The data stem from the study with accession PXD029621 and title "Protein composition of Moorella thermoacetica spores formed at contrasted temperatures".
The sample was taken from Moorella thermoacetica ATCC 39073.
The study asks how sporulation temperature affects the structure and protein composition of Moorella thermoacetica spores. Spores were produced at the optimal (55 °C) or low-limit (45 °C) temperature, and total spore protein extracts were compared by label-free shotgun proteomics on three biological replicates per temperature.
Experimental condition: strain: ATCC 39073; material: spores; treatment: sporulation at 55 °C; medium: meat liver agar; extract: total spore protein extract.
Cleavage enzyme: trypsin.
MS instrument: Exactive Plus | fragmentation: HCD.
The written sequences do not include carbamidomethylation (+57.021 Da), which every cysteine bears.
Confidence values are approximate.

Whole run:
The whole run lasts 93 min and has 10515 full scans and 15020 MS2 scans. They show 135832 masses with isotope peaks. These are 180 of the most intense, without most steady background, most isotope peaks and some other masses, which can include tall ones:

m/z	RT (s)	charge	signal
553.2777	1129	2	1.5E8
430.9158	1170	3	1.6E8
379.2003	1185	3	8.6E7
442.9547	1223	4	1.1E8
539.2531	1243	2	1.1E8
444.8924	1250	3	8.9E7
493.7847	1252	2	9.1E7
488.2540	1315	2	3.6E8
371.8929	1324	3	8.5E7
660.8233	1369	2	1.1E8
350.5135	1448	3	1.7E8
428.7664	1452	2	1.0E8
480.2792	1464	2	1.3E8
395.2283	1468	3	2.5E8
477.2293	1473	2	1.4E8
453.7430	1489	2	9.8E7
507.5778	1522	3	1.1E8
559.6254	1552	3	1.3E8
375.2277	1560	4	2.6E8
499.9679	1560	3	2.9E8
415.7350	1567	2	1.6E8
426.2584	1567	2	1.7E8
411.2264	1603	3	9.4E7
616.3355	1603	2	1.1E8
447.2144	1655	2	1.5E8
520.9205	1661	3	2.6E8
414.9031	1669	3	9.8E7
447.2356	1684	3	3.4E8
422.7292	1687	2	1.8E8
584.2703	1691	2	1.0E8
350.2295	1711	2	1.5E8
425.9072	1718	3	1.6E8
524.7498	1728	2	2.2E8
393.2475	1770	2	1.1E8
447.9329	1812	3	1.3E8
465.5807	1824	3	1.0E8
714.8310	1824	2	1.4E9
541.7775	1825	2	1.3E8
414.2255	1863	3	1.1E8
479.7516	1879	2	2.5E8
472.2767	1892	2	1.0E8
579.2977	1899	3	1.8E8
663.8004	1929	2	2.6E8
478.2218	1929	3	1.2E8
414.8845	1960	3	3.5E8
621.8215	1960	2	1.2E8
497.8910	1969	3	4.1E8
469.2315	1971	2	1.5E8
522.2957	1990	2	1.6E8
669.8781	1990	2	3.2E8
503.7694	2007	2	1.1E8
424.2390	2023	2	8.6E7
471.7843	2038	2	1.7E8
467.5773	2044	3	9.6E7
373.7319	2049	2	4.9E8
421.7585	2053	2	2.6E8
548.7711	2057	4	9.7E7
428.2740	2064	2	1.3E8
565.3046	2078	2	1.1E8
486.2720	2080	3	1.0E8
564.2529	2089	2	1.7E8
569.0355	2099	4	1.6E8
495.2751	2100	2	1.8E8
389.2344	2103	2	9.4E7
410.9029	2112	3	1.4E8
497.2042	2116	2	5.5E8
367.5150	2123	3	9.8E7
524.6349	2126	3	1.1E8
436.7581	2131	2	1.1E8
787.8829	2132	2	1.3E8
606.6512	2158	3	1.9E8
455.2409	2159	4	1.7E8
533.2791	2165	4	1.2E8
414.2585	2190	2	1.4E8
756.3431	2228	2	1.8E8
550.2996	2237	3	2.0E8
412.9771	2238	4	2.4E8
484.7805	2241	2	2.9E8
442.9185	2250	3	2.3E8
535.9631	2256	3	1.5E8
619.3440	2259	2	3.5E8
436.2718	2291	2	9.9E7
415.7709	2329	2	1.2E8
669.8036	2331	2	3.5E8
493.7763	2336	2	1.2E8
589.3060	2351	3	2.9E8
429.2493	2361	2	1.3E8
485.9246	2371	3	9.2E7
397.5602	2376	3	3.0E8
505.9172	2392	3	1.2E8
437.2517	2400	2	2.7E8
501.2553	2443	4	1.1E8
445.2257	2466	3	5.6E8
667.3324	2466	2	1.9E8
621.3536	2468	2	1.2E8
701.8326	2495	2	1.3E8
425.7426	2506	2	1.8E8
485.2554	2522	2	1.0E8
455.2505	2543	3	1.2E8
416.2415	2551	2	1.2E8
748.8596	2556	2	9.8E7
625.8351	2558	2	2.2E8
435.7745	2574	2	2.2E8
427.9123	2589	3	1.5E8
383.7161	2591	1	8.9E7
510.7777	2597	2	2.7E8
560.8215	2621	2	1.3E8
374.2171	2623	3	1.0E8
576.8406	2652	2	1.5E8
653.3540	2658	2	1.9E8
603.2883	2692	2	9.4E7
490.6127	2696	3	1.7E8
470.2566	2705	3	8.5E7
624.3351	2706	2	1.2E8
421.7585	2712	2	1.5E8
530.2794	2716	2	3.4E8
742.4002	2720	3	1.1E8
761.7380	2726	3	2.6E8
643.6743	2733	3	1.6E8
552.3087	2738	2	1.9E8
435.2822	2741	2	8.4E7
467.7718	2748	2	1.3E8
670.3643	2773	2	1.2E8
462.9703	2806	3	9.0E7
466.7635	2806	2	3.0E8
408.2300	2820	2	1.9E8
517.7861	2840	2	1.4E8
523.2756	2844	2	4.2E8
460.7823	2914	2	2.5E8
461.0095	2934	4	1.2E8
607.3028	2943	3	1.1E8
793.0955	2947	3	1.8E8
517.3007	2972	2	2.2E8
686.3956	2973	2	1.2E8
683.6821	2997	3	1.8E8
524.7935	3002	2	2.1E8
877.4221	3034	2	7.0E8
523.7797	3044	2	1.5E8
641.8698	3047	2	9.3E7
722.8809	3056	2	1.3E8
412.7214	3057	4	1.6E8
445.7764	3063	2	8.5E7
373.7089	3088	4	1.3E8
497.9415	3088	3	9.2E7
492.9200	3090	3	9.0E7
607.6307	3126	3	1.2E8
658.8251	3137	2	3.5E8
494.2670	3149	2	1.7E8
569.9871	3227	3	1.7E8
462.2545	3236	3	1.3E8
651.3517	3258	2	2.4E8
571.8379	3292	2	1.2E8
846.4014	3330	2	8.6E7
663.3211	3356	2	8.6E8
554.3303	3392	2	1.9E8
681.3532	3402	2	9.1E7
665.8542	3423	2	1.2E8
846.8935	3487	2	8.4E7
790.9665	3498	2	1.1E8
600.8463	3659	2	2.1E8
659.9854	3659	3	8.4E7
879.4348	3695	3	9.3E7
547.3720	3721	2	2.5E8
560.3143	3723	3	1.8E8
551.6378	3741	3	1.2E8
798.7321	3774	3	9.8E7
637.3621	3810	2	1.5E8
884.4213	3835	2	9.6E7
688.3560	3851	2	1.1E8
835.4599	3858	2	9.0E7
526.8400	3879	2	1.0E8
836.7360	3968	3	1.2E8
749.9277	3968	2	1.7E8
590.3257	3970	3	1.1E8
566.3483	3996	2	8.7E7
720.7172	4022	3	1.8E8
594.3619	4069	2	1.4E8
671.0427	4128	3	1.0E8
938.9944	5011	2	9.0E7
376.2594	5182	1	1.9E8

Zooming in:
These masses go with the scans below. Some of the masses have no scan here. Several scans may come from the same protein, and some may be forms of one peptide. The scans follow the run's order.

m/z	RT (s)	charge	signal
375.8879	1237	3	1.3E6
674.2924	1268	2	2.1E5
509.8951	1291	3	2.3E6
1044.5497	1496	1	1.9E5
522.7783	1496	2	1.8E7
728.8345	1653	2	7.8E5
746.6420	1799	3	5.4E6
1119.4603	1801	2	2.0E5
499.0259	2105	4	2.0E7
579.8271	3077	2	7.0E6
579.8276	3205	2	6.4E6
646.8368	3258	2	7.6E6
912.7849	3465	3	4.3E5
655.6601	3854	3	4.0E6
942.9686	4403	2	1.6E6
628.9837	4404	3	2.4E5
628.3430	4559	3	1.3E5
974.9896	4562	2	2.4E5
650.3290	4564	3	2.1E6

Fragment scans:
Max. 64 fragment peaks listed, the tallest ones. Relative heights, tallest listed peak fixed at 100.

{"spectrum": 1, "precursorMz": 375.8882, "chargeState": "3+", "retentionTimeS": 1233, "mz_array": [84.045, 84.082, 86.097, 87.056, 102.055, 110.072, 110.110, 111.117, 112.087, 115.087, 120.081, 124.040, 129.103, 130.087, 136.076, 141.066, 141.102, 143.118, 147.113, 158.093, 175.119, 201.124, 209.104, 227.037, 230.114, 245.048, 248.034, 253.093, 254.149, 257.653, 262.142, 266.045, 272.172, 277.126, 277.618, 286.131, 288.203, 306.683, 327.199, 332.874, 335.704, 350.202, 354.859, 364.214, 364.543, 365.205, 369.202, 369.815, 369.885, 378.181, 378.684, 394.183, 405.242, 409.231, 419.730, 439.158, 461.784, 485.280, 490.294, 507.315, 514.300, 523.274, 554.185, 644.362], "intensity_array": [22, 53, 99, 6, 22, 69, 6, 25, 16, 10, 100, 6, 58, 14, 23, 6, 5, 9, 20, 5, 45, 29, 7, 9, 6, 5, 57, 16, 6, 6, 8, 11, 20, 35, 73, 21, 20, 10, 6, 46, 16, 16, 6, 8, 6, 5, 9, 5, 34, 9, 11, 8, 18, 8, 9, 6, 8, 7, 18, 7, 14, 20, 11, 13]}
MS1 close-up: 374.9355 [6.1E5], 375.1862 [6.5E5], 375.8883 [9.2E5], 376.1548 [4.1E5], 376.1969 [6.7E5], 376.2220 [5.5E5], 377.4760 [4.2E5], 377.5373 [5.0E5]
Annotation: 86.097 -> imm. L/I; 332.874 -> y8^3+; 175.119 -> y1; 369.885 -> precursor-H2O^3+; 84.045 -> imm. E-H2O; 102.055 -> a1; 288.203 -> y2; 405.242 -> y6-NH3^2+; 490.294 -> y8-NH3^2+; 335.704 -> y5^2+; 112.087 -> imm. R-NH3; 514.300 -> y4; 306.683 -> b5^2+; 419.730 -> b7^2+; 461.784 -> y7-NH3^2+; 257.653 -> y4^2+; 158.093 -> y1-NH3
Peptide call: EGIRRPELR, probability 99%
Source protein: Radical SAM (Moth_2423, Q2RFT4)

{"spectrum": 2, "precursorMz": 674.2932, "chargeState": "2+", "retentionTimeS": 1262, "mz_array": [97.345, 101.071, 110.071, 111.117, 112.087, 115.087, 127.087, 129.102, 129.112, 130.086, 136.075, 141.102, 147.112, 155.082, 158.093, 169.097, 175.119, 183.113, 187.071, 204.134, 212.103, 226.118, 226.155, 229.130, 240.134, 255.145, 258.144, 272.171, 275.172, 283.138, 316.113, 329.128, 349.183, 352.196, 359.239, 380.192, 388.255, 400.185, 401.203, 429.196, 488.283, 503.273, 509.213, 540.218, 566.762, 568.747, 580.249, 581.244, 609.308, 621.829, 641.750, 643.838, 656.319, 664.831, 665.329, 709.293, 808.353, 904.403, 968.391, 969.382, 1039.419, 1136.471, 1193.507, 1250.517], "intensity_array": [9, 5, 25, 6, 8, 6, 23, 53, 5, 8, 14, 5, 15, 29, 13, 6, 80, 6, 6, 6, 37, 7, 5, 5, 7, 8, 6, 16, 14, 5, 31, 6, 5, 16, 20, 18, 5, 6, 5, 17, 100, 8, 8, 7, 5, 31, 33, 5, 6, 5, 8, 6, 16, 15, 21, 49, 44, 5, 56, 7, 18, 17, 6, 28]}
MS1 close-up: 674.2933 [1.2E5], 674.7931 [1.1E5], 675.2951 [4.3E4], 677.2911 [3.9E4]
Annotation: 175.119 -> y1; 968.391 -> y8; 709.293 -> y6; 808.353 -> y7; 212.103 -> b3; 580.249 -> y5; 568.747 -> y10^2+; 155.082 -> b2; 1250.517 -> y12; 127.087 -> a2; 380.192 -> b5; 1039.419 -> y9; 1136.471 -> y10; 352.196 -> a5; 158.093 -> y1-NH3; 112.087 -> imm. R-NH3; 509.213 -> y4; 226.118 -> internal GPA; 540.218 -> b6; 1193.507 -> y11; 169.097 -> internal PA; 329.128 -> internal PAC; 129.112 -> imm. R; 349.183 -> y3; 141.102 -> internal PA-CO; 283.138 -> internal GGPA
Peptide call: PGGPACVEACSSR, probability 99%
Source protein: 4Fe-4S ferredoxin, iron-sulfur binding protein (Moth_1884, Q2RHA5)

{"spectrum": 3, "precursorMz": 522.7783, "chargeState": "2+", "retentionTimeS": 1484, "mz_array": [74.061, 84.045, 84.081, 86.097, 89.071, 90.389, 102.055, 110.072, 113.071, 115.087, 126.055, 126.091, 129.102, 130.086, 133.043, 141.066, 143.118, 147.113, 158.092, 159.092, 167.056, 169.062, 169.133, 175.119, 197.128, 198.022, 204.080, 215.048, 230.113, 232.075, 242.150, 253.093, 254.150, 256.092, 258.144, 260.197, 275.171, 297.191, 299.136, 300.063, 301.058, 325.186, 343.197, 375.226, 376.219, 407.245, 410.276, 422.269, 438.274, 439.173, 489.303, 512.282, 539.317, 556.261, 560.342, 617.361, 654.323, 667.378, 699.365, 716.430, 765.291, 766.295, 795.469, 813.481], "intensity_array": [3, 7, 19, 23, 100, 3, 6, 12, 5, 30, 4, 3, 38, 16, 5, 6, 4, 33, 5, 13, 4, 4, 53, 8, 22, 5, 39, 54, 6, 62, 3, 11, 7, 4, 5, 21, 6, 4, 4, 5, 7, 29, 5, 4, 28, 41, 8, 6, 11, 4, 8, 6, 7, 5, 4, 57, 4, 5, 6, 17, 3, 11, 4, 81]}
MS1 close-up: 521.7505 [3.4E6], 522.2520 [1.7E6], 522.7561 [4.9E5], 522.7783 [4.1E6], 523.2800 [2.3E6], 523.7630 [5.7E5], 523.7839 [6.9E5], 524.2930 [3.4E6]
Annotation: 813.481 -> y8; 232.075 -> b2; 617.361 -> y6; 169.133 -> internal PV-CO; 407.245 -> y8^2+; 204.080 -> a2; 129.102 -> y1-H2O; 147.113 -> y1; 325.186 -> internal PVGA; 376.219 -> y3; 86.097 -> imm. L/I; 197.128 -> internal PV; 84.081 -> imm. K-NH3; 716.430 -> y7; 130.086 -> y1-NH3; 438.274 -> internal PVGAI; 489.303 -> y4; 254.150 -> internal PVG; 84.045 -> imm. Q-NH3; 539.317 -> internal PVGAIT; 275.171 -> y2; 230.113 -> internal TQ; 343.197 -> internal ITQ; 133.043 -> imm. C(cam); 258.144 -> y2-NH3; 560.342 -> y5; 795.469 -> y8-H2O; 242.150 -> internal GAI; 74.061 -> imm. T
Peptide call: ACPVGAITQK, probability 99%
Source protein: 4Fe-4S ferredoxin, iron-sulfur binding protein (Moth_1884, Q2RHA5)

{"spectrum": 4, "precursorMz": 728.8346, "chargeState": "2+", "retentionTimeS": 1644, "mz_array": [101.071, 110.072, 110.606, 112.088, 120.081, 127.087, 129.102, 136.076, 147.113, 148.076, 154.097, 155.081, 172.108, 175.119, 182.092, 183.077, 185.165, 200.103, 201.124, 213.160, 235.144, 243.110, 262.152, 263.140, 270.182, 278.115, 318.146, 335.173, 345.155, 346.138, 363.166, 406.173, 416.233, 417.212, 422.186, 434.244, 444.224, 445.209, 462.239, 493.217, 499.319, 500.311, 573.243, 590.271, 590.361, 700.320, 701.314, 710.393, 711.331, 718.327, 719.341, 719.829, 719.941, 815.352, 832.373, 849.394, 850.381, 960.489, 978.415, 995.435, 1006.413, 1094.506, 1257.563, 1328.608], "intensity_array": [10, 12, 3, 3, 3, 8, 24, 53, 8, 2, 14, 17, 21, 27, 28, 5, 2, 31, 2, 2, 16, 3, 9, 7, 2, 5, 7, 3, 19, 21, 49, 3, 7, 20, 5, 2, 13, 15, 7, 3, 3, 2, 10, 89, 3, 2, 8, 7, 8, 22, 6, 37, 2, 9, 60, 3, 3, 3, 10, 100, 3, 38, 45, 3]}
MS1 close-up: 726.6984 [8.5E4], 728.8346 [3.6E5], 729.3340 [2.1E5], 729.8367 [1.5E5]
Annotation: 995.435 -> y8; 590.271 -> y5; 832.373 -> y7; 136.076 -> imm. Y; 363.166 -> b3; 1257.563 -> y10; 1094.506 -> y9; 719.829 -> precursor-H2O^2+; 200.103 -> b2; 182.092 -> b2-H2O; 175.119 -> y1; 718.327 -> y6; 346.138 -> b3-NH3; 172.108 -> a2; 345.155 -> b3-H2O; 235.144 -> internal YV-CO; 445.209 -> b4-NH3; 444.224 -> b4-H2O; 573.243 -> y5-NH3; 978.415 -> y8-NH3; 101.071 -> a1; 815.352 -> y7-NH3; 262.152 -> y2; 701.314 -> y6-NH3; 462.239 -> b4; 263.140 -> internal YV; 278.115 -> internal YN; 422.186 -> y3; 183.077 -> b2-NH3; 493.217 -> y4; 1328.608 -> y11; 243.110 -> internal NQ; 335.173 -> a3; 112.088 -> imm. R-NH3; 849.394 -> b7-H2O; 406.173 -> internal YNQ; 850.381 -> b7-NH3; 700.320 -> y6-H2O
Peptide call: QAYVYNQPACSR, probability 99%
Source protein: Radical SAM (Moth_2423, Q2RFT4)

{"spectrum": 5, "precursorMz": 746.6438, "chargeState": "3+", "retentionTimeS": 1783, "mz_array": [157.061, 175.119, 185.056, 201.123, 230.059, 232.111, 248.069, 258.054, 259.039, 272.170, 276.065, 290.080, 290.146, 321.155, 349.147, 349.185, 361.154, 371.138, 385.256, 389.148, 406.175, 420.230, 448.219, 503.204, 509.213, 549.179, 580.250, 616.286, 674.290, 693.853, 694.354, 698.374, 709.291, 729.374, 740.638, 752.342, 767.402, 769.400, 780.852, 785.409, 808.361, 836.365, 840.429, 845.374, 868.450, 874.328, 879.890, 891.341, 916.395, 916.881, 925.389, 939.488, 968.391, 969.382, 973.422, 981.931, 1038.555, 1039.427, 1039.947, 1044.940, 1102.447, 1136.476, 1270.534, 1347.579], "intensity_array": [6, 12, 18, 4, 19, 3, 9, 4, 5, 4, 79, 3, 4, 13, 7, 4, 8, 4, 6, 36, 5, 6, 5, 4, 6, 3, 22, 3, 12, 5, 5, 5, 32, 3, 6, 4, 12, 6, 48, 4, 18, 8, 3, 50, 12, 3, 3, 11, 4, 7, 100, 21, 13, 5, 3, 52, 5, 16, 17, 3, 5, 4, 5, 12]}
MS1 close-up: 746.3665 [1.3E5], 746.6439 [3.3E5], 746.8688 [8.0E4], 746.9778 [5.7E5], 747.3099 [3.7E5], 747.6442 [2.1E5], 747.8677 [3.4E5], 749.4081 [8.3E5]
Compared with scan 2, the neutral mass is about 890.34 Da heavier. Shared peaks include that scan's y3, y4, y5, y6, y7, y8, y9 and y10. Shifted by that mass: scan 2's b3 to 1102.447 (b10 here), b5 to 1270.534 (b12 here).
Annotation: 925.389 -> y17^2+; 276.065 -> b2; 981.931 -> y18^2+; 845.374 -> y16^2+; 780.852 -> y15^2+; 389.148 -> b3; 709.291 -> y6; 580.250 -> y5; 808.361 -> y7; 1039.427 -> y9; 968.391 -> y8; 674.290 -> y13^2+; 1347.579 -> y13; 175.119 -> y1; 891.341 -> b7; 248.069 -> a2; 836.365 -> y16-H2O^2+; 361.154 -> a3; 916.881 -> y17-NH3^2+; 509.213 -> y4; 740.638 -> precursor-H2O^3+; 1102.447 -> b10; 1270.534 -> b12; 752.342 -> y14^2+; 349.185 -> y3; 503.204 -> internal CEGR; 371.138 -> b3-H2O; 258.054 -> b2-H2O; 1136.476 -> y10; 290.080 -> internal CE; 973.422 -> y18-NH3^2+; 549.179 -> b4
Peptide call: CDLCEGRPGGPACVEACSSR, probability 99%
Source protein: 4Fe-4S ferredoxin, iron-sulfur binding protein (Moth_1884, Q2RHA5)

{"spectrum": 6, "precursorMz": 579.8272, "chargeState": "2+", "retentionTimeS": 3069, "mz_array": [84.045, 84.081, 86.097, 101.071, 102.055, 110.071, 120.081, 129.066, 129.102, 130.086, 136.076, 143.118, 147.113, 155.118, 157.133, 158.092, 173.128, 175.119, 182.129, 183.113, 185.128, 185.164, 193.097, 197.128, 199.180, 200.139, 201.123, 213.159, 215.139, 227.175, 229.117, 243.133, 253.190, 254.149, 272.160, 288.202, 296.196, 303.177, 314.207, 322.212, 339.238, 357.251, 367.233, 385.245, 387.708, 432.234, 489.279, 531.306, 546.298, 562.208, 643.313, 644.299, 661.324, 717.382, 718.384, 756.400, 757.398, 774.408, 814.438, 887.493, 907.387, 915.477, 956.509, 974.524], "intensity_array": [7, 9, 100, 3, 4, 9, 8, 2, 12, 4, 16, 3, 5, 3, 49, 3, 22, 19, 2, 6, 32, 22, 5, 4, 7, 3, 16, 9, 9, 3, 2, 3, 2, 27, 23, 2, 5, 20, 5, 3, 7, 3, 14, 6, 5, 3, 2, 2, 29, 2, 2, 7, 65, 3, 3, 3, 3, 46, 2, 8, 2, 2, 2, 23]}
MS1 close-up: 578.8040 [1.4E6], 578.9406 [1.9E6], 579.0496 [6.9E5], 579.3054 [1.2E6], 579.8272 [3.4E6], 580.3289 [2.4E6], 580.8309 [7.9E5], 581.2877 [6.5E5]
Annotation: 86.097 -> imm. L/I; 661.324 -> y6; 157.133 -> a2; 774.408 -> y7; 185.128 -> b2; 546.298 -> y5; 254.149 -> b3-H2O; 272.160 -> b3; 974.524 -> y9; 173.128 -> internal LS-CO; 175.119 -> y1; 201.123 -> internal LS; 367.233 -> b4-H2O; 887.493 -> y8; 644.299 -> y6-NH3; 199.180 -> internal LL-CO; 183.113 -> internal LS-H2O; 385.245 -> b4; 296.196 -> internal LSL-H2O; 387.708 -> y7^2+; 314.207 -> internal LSL; 227.175 -> internal LL; 357.251 -> a4; 158.092 -> y1-NH3; 756.400 -> y7-H2O; 489.279 -> y4; 229.117 -> internal LD; 643.313 -> y6-H2O; 288.202 -> y2; 956.509 -> y9-H2O
Peptide call: ALSLLDGNSLR, probability 99%
Source protein: 4Fe-4S ferredoxin, iron-sulfur binding protein (Moth_1884, Q2RHA5)

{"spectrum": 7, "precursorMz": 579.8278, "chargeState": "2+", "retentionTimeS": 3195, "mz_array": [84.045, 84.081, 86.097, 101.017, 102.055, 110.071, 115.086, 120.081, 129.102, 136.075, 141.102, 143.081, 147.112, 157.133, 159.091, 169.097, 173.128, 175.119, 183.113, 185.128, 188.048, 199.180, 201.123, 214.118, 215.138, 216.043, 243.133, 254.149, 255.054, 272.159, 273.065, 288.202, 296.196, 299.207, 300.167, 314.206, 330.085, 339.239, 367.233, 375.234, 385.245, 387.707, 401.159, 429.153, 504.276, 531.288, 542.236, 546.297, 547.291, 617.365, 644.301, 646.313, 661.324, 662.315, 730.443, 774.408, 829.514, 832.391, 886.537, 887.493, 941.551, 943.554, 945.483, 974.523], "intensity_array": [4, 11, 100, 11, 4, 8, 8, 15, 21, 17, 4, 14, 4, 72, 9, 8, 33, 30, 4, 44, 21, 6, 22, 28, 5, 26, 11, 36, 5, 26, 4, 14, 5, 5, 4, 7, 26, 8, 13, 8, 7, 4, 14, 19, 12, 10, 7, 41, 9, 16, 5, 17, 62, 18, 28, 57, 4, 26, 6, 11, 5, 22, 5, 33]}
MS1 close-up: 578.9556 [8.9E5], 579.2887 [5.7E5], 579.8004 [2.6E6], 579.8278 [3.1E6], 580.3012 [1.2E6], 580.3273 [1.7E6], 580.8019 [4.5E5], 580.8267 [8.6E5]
The same precursor as scan 6, but 2 min later. Recurring here: that scan's y1, y2, y5, y6, y7, y7^2+, y8 and y9.
Annotation: 86.097 -> imm. L/I; 157.133 -> a2; 661.324 -> y6; 774.408 -> y7; 185.128 -> b2; 546.297 -> y5; 254.149 -> b3-H2O; 974.523 -> y9; 173.128 -> internal LS-CO; 175.119 -> y1; 272.159 -> b3; 201.123 -> internal LS; 288.202 -> y2; 367.233 -> b4-H2O; 887.493 -> y8; 375.234 -> y3; 314.206 -> internal LSL; 385.245 -> b4; 644.301 -> y6-NH3; 296.196 -> internal LSL-H2O; 387.707 -> y7^2+; 183.113 -> internal LS-H2O
Peptide call: ALSLLDGNSLR, probability 99%
Source protein: 4Fe-4S ferredoxin, iron-sulfur binding protein (Moth_1884, Q2RHA5)
Probable co-eluting peptide: AAALWDEVAGR (2+), giving 143.081 -> b2; 214.118 -> b3; 531.288 -> y5; 646.313 -> y6; 832.391 -> y7

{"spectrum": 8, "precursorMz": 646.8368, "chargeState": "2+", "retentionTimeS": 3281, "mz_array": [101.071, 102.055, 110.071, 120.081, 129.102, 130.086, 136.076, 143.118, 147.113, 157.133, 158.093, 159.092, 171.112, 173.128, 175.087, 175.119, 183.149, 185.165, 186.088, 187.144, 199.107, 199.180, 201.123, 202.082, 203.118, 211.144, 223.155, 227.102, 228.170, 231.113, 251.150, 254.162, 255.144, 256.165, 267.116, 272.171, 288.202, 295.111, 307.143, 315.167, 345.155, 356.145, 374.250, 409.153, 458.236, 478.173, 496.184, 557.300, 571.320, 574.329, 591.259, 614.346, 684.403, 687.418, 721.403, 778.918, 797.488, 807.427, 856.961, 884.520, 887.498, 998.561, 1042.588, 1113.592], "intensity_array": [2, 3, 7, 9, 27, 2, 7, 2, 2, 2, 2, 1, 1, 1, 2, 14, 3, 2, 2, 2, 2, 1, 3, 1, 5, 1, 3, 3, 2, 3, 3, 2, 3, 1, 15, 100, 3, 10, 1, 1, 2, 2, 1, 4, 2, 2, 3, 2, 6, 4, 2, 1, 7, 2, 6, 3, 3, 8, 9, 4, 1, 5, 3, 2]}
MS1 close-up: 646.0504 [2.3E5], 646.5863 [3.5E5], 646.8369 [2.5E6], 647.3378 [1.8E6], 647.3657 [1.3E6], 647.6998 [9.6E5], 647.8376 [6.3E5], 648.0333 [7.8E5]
Annotation: 272.171 -> y2; 267.116 -> a2; 175.119 -> y1; 295.111 -> b2; 120.081 -> imm. F; 684.403 -> y6; 571.320 -> y5; 998.561 -> y9; 409.153 -> b3; 884.520 -> y8; 797.488 -> y7; 255.144 -> y2-NH3; 496.184 -> b4; 231.113 -> b2-CH4SO; 201.123 -> internal SL; 478.173 -> b4-H2O; 345.155 -> b3-CH4SO; 591.259 -> b5-H2O; 158.093 -> y1-NH3; 254.162 -> y2-H2O; 458.236 -> y4; 202.082 -> internal NS; 173.128 -> internal SL-CO; 315.167 -> internal NSL
Peptide call: M[Oxidation]FNSLILADPR, probability 99%
Source protein: 4Fe-4S ferredoxin, iron-sulfur binding protein (Moth_1884, Q2RHA5)

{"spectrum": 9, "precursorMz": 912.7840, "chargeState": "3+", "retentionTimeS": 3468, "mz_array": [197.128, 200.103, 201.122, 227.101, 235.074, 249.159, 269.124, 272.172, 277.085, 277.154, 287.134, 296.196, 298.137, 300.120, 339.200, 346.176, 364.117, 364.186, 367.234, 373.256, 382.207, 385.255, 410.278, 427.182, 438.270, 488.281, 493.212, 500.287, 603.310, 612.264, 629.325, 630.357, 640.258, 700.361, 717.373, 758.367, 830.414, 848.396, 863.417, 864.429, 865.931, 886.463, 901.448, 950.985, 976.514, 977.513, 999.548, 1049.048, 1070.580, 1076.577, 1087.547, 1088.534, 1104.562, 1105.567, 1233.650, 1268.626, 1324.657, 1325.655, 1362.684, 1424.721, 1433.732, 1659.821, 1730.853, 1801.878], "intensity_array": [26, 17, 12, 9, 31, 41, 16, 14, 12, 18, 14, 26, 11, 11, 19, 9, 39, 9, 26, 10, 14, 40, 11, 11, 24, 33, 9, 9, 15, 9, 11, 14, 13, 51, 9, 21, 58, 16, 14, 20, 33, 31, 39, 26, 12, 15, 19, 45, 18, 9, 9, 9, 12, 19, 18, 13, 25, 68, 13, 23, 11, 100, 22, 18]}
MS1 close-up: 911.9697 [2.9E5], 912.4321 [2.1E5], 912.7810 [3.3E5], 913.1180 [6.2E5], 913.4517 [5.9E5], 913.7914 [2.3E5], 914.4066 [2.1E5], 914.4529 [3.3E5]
Annotation: 1659.821 -> y14; 830.414 -> y14^2+; 1049.048 -> y19^2+; 249.159 -> a2; 385.255 -> y3; 364.117 -> internal SM[Oxidation]E; 901.448 -> y16^2+; 865.931 -> y15^2+; 235.074 -> internal SM[Oxidation]; 886.463 -> y7; 367.234 -> internal PVVA; 296.196 -> internal PVV; 197.128 -> internal PV; 950.985 -> y17^2+; 438.270 -> internal PVVAA; 1730.853 -> y15; 758.367 -> y6; 999.548 -> y8; 339.200 -> internal VAAP; 1233.650 -> y10; 277.154 -> b2; 1070.580 -> y9; 1801.878 -> y16; 272.172 -> y2; 1362.684 -> y11; 640.258 -> b5; 201.122 -> internal LS; 1104.562 -> y20-H2O^2+; 277.085 -> internal M[Oxidation]E; 427.182 -> internal PEAE; 1433.732 -> y12; 298.137 -> internal APE; 629.325 -> y5; 493.212 -> b4-H2O; 364.186 -> b3; 500.287 -> y4; 717.373 -> y12^2+; 346.176 -> b3-H2O; 612.264 -> a5; 227.101 -> internal EP
Peptide call: YLSM[Oxidation]EPVVAAPEAEYAIKEEDLPR, probability 99%
Source protein: Radical SAM (Moth_2423, Q2RFT4)

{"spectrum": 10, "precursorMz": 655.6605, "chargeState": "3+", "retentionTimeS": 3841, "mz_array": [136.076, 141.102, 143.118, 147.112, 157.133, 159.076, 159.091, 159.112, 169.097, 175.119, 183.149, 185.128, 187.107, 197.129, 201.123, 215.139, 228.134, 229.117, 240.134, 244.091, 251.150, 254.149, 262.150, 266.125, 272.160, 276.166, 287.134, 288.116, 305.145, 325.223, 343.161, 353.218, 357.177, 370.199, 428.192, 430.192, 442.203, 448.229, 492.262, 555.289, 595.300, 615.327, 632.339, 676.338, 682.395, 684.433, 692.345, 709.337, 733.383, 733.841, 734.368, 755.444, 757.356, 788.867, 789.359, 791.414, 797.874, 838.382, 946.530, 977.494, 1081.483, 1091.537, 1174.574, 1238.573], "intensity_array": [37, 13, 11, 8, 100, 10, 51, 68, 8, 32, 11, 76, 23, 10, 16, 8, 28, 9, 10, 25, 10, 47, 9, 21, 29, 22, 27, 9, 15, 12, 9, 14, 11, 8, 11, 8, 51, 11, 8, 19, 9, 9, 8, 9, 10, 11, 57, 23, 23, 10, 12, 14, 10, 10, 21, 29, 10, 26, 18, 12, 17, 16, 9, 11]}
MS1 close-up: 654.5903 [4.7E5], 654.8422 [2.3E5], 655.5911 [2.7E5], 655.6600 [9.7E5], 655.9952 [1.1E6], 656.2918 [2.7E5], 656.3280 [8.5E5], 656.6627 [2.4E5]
Annotation: 157.133 -> a2; 185.128 -> b2; 159.112 -> internal SV-CO; 692.345 -> y6; 442.203 -> y4; 159.091 -> imm. W; 254.149 -> b3-H2O; 272.160 -> b3; 791.414 -> y7; 228.134 -> internal VQ; 287.134 -> y3-H2O; 244.091 -> internal QD; 187.107 -> internal SV; 789.359 -> y13-NH3^2+; 266.125 -> internal HQ; 555.289 -> y5; 201.123 -> internal DL-CO; 1091.537 -> y9; 305.145 -> y3; 353.218 -> b4-H2O; 977.494 -> y8; 1238.573 -> y10; 357.177 -> internal QDL; 159.076 -> y2-H2O; 733.841 -> y12^2+; 251.150 -> internal HI; 797.874 -> y13^2+; 788.867 -> y13-H2O^2+; 288.116 -> y3-NH3; 229.117 -> internal DL; 1174.574 -> y10-CH4SO; 676.338 -> y11^2+; 343.161 -> internal VQD; 430.192 -> internal SVQD; 169.097 -> internal SV-H2O
Peptide call: LASVQDLM[Oxidation]NWVHIHQSA, probability 99%
Source protein: 4Fe-4S ferredoxin, iron-sulfur binding protein (Moth_1884, Q2RHA5)

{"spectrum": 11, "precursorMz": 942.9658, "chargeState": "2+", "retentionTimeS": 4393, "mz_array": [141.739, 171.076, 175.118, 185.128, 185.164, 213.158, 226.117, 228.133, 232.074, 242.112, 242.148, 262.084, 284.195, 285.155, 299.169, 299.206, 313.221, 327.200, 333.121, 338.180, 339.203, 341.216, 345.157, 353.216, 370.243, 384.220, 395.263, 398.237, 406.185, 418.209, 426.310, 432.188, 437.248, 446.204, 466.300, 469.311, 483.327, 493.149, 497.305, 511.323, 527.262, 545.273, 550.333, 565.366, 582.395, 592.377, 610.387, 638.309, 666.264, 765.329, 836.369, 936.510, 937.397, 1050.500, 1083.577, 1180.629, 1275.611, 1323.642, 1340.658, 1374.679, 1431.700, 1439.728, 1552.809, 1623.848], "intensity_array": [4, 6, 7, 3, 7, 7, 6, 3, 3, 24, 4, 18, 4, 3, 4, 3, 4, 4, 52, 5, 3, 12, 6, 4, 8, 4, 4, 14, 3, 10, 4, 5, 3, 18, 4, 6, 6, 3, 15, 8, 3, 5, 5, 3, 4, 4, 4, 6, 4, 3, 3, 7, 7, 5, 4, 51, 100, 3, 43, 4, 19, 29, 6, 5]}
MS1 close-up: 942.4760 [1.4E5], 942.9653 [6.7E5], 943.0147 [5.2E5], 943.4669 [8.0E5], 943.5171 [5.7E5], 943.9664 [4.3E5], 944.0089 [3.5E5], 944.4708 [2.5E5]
Annotation: 333.121 -> b3; 1180.629 -> y10; 1340.658 -> y11; 1439.728 -> y12; 262.084 -> b2; 446.204 -> b4; 418.209 -> a4; 175.118 -> y1; 936.510 -> y8; 345.157 -> internal CAI; 1552.809 -> y13; 550.333 -> y4; 1623.848 -> y14; 545.273 -> b5; 338.180 -> y2; 1083.577 -> y9; 185.128 -> internal AI; 232.074 -> internal CA; 527.262 -> b5-H2O; 1323.642 -> y11-NH3; 437.248 -> y3
Peptide call: TCAIVCPFGSIELVYR, probability 90%
Source protein: 4Fe-4S ferredoxin, iron-sulfur binding protein (Moth_1884, Q2RHA5)
Probable co-eluting peptide: VIAGIGVPQITAVMECAR (2+), giving 213.158 -> b2; 284.195 -> b3; 341.216 -> b4; 406.185 -> y3; 511.323 -> b6; 610.387 -> b7; 666.264 -> y5; 765.329 -> y6; 836.369 -> y7; 1050.500 -> y9; 1275.611 -> y11; 1374.679 -> y12; 1431.700 -> y13

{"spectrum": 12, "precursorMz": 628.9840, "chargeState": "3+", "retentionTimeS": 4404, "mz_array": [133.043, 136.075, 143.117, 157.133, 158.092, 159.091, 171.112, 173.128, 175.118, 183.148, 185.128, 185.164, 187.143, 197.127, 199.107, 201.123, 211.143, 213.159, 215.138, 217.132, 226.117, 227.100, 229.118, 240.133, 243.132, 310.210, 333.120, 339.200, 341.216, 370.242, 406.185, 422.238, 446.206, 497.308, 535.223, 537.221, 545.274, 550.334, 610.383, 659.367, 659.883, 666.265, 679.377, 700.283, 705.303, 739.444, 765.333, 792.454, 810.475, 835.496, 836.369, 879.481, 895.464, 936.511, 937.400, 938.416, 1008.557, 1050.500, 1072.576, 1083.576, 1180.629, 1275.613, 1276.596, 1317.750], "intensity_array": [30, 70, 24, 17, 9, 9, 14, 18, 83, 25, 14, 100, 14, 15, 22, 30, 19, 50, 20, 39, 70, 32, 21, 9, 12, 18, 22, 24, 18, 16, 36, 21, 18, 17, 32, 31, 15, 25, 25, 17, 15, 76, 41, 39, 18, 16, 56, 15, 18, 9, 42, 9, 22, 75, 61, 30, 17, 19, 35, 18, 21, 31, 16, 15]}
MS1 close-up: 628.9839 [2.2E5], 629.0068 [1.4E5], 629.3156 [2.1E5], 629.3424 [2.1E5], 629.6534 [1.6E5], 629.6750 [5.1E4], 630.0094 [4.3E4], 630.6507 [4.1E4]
The same neutral mass as scan 11, at another charge and at about the same time. Shared peaks include that scan's b3, b4, b5, y1, y4, y8, y9 and y10.
Annotation: 175.118 -> y1; 936.511 -> y8; 136.075 -> imm. Y; 679.377 -> y5; 133.043 -> imm. C(cam); 550.334 -> y4; 333.120 -> b3; 1180.629 -> y10; 705.303 -> b6; 446.206 -> b4; 1083.576 -> y9; 545.274 -> b5; 792.454 -> y6; 158.092 -> y1-NH3; 879.481 -> y7
Peptide call: TCAIVCPFGSIELVYR, probability 99%
Source protein: 4Fe-4S ferredoxin, iron-sulfur binding protein (Moth_1884, Q2RHA5)
Probable co-eluting peptide: VIAGIGVPQITAVMECAR (3+), giving 213.159 -> b2; 341.216 -> b4; 406.185 -> y3; 535.223 -> y4; 666.265 -> y5; 765.333 -> y6; 835.496 -> b9; 836.369 -> y7; 1050.500 -> y9; 1275.613 -> y11

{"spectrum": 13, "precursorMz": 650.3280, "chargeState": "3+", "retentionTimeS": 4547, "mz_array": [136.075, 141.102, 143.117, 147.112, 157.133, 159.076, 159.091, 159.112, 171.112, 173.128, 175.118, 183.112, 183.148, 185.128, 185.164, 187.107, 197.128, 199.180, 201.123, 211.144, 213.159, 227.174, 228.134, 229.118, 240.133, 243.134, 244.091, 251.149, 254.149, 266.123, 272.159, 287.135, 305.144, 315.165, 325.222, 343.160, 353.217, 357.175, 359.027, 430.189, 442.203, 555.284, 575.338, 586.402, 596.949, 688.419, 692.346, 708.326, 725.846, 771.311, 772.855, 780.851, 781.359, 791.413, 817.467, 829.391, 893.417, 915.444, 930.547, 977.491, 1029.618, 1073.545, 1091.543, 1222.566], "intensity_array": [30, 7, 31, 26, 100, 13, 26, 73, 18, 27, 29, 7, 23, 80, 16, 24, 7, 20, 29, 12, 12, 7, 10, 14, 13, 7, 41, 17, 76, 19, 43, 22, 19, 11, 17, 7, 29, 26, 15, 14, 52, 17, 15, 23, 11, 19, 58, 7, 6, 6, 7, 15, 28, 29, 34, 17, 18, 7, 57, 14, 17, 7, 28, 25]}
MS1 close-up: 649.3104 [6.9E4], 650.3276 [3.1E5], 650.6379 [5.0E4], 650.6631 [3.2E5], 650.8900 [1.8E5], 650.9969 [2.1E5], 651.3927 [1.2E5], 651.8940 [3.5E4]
Relative to scan 10, this peptide measures about 16.00 Da lighter. Shared peaks include scan 10's b3, y3, y4, y5, y6, y7, y8 and y9. Moved by the same mass, divided by the ion's charge: scan 10's y10 to 1222.566, y12^2+ to 725.846.
Annotation: 157.133 -> a2; 185.128 -> b2; 254.149 -> b3-H2O; 159.112 -> internal SV-CO; 692.346 -> y6; 442.203 -> y4; 272.159 -> b3; 244.091 -> internal QD; 201.123 -> internal DL-CO; 353.217 -> b4-H2O; 791.413 -> y7; 781.359 -> y13-NH3^2+; 1091.543 -> y9; 159.091 -> imm. W; 357.175 -> internal QDL; 1222.566 -> y10; 187.107 -> internal SV; 287.135 -> y3-H2O; 305.144 -> y3; 266.123 -> internal HQ; 251.149 -> internal HI; 555.284 -> y5; 229.118 -> internal DL; 430.189 -> internal SVQD; 977.491 -> y8; 159.076 -> y2-H2O; 315.165 -> internal SVQ; 228.134 -> internal VQ; 343.160 -> internal VQD; 725.846 -> y12^2+
Peptide call: LASVQDLMNWVHIHQSA, probability 99%
Source protein: 4Fe-4S ferredoxin, iron-sulfur binding protein (Moth_1884, Q2RHA5)
Probable co-eluting peptide: GLTVLELSELVK (2+), giving 147.112 -> y1; 171.112 -> b2; 575.338 -> y5; 688.419 -> y6; 817.467 -> y7; 930.547 -> y8; 1029.618 -> y9

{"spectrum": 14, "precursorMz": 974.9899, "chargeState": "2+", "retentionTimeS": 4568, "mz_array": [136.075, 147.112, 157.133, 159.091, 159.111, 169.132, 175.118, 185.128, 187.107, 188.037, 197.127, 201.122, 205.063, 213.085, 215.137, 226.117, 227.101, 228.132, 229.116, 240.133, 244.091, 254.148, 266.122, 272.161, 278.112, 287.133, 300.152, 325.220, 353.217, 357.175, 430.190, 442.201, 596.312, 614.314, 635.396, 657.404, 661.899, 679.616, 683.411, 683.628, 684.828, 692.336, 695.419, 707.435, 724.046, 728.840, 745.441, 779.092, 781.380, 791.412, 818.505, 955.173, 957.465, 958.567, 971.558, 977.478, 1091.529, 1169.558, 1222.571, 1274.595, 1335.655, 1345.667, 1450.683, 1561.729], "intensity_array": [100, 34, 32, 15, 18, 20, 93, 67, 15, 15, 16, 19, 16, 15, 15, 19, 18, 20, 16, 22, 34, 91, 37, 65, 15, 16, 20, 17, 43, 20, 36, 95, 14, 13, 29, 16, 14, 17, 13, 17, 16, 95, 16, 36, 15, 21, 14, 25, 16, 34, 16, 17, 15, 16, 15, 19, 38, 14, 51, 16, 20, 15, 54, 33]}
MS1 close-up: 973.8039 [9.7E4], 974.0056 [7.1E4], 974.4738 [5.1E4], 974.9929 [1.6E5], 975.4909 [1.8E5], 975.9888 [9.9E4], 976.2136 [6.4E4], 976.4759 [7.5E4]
Same neutral mass as scan 13, in a different charge state and at about the same time. The peaks in common include that scan's b2, b3, y4, y6, y7, y9 and y10.
Annotation: 692.336 -> y6; 442.201 -> y4; 254.148 -> b3-H2O; 185.128 -> b2; 272.161 -> b3; 1450.683 -> y12; 1222.571 -> y10; 353.217 -> b4-H2O; 1091.529 -> y9; 266.122 -> internal HQ; 430.190 -> internal SVQD; 791.412 -> y7; 244.091 -> internal QD; 1561.729 -> y13-NH3; 157.133 -> a2; 228.132 -> internal VQ; 1335.655 -> y11; 357.175 -> internal QDL; 201.122 -> internal DL-CO; 159.111 -> internal SV-CO; 229.116 -> internal DL; 287.133 -> y3-H2O; 187.107 -> internal SV; 159.091 -> imm. W; 614.314 -> b6
Peptide call: LASVQDLMNWVHIHQSA, probability 99%
Source protein: 4Fe-4S ferredoxin, iron-sulfur binding protein (Moth_1884, Q2RHA5)

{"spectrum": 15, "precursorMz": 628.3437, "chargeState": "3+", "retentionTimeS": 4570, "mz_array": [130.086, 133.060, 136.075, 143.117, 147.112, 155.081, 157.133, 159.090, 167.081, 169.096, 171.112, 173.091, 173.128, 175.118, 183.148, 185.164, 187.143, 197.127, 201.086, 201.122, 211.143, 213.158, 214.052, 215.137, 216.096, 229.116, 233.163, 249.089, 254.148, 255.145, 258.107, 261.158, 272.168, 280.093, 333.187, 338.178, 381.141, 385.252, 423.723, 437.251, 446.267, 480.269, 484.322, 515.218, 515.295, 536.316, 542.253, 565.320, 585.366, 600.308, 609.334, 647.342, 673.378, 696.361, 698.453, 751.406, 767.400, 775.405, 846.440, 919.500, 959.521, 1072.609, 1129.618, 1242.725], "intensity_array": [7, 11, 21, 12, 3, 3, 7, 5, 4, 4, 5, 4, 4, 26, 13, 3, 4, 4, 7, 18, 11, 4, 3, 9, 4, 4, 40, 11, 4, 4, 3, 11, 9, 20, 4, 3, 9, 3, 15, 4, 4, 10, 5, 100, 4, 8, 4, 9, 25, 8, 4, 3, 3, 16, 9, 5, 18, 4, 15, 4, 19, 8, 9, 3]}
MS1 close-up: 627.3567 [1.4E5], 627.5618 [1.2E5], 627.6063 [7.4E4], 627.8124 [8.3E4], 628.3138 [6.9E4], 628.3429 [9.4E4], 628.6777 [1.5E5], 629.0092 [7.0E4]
Annotation: 175.118 -> y1; 585.366 -> y5; 698.453 -> y6; 272.168 -> y2; 484.322 -> y4; 542.253 -> b5; 255.145 -> y2-NH3; 385.252 -> y3; 258.107 -> b2
Peptide call: QEQGVLTAEDLITVLPR isolated at M+1, probability 70%; alternatively QEQ[Deamidated]GVLTAEDLITVLPR, probability 10%; alternatively something unlisted, probability 20%
Source protein: Radical SAM (Moth_2423, Q2RFT4)

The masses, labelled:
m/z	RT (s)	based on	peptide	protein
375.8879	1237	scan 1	EGIRRPELR	Radical SAM (Q2RFT4)
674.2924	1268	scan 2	PGGPACVEACSSR	4Fe-4S ferredoxin, iron-sulfur binding protein (Q2RHA5)
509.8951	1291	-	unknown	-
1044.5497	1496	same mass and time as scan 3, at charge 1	ACPVGAITQK	4Fe-4S ferredoxin, iron-sulfur binding protein (Q2RHA5)
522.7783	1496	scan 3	ACPVGAITQK	4Fe-4S ferredoxin, iron-sulfur binding protein (Q2RHA5)
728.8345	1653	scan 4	QAYVYNQPACSR	Radical SAM (Q2RFT4)
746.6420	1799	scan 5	CDLCEGRPGGPACVEACSSR	4Fe-4S ferredoxin, iron-sulfur binding protein (Q2RHA5)
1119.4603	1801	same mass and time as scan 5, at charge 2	CDLCEGRPGGPACVEACSSR	4Fe-4S ferredoxin, iron-sulfur binding protein (Q2RHA5)
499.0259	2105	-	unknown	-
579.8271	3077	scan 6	ALSLLDGNSLR	4Fe-4S ferredoxin, iron-sulfur binding protein (Q2RHA5)
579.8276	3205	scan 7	ALSLLDGNSLR	4Fe-4S ferredoxin, iron-sulfur binding protein (Q2RHA5)
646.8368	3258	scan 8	M[Oxidation]FNSLILADPR	4Fe-4S ferredoxin, iron-sulfur binding protein (Q2RHA5)
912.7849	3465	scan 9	YLSM[Oxidation]EPVVAAPEAEYAIKEEDLPR	Radical SAM (Q2RFT4)
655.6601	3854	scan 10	LASVQDLM[Oxidation]NWVHIHQSA	4Fe-4S ferredoxin, iron-sulfur binding protein (Q2RHA5)
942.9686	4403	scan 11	TCAIVCPFGSIELVYR	4Fe-4S ferredoxin, iron-sulfur binding protein (Q2RHA5)
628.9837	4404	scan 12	TCAIVCPFGSIELVYR	4Fe-4S ferredoxin, iron-sulfur binding protein (Q2RHA5)
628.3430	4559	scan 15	QEQGVLTAEDLITVLPR isolated at M+1 (uncertain)	Radical SAM (Q2RFT4)
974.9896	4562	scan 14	LASVQDLMNWVHIHQSA	4Fe-4S ferredoxin, iron-sulfur binding protein (Q2RHA5)
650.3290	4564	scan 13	LASVQDLMNWVHIHQSA	4Fe-4S ferredoxin, iron-sulfur binding protein (Q2RHA5)

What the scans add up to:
- Scans 1, 4, 9 and 15: 4 peptides of Radical SAM (Moth_2423, Q2RFT4). These scans cover residues 53-69, 296-319, 397-405 and 410-421 of its 473 residues.
- Scans 2, 3, 5, 6, 7, 8, 10, 11, 12, 13 and 14: 7 peptides of 4Fe-4S ferredoxin, iron-sulfur binding protein (Moth_1884, Q2RHA5). These scans cover residues 1-11, 71-80, 96-111, 122-152 and 160-176 of its 176 residues.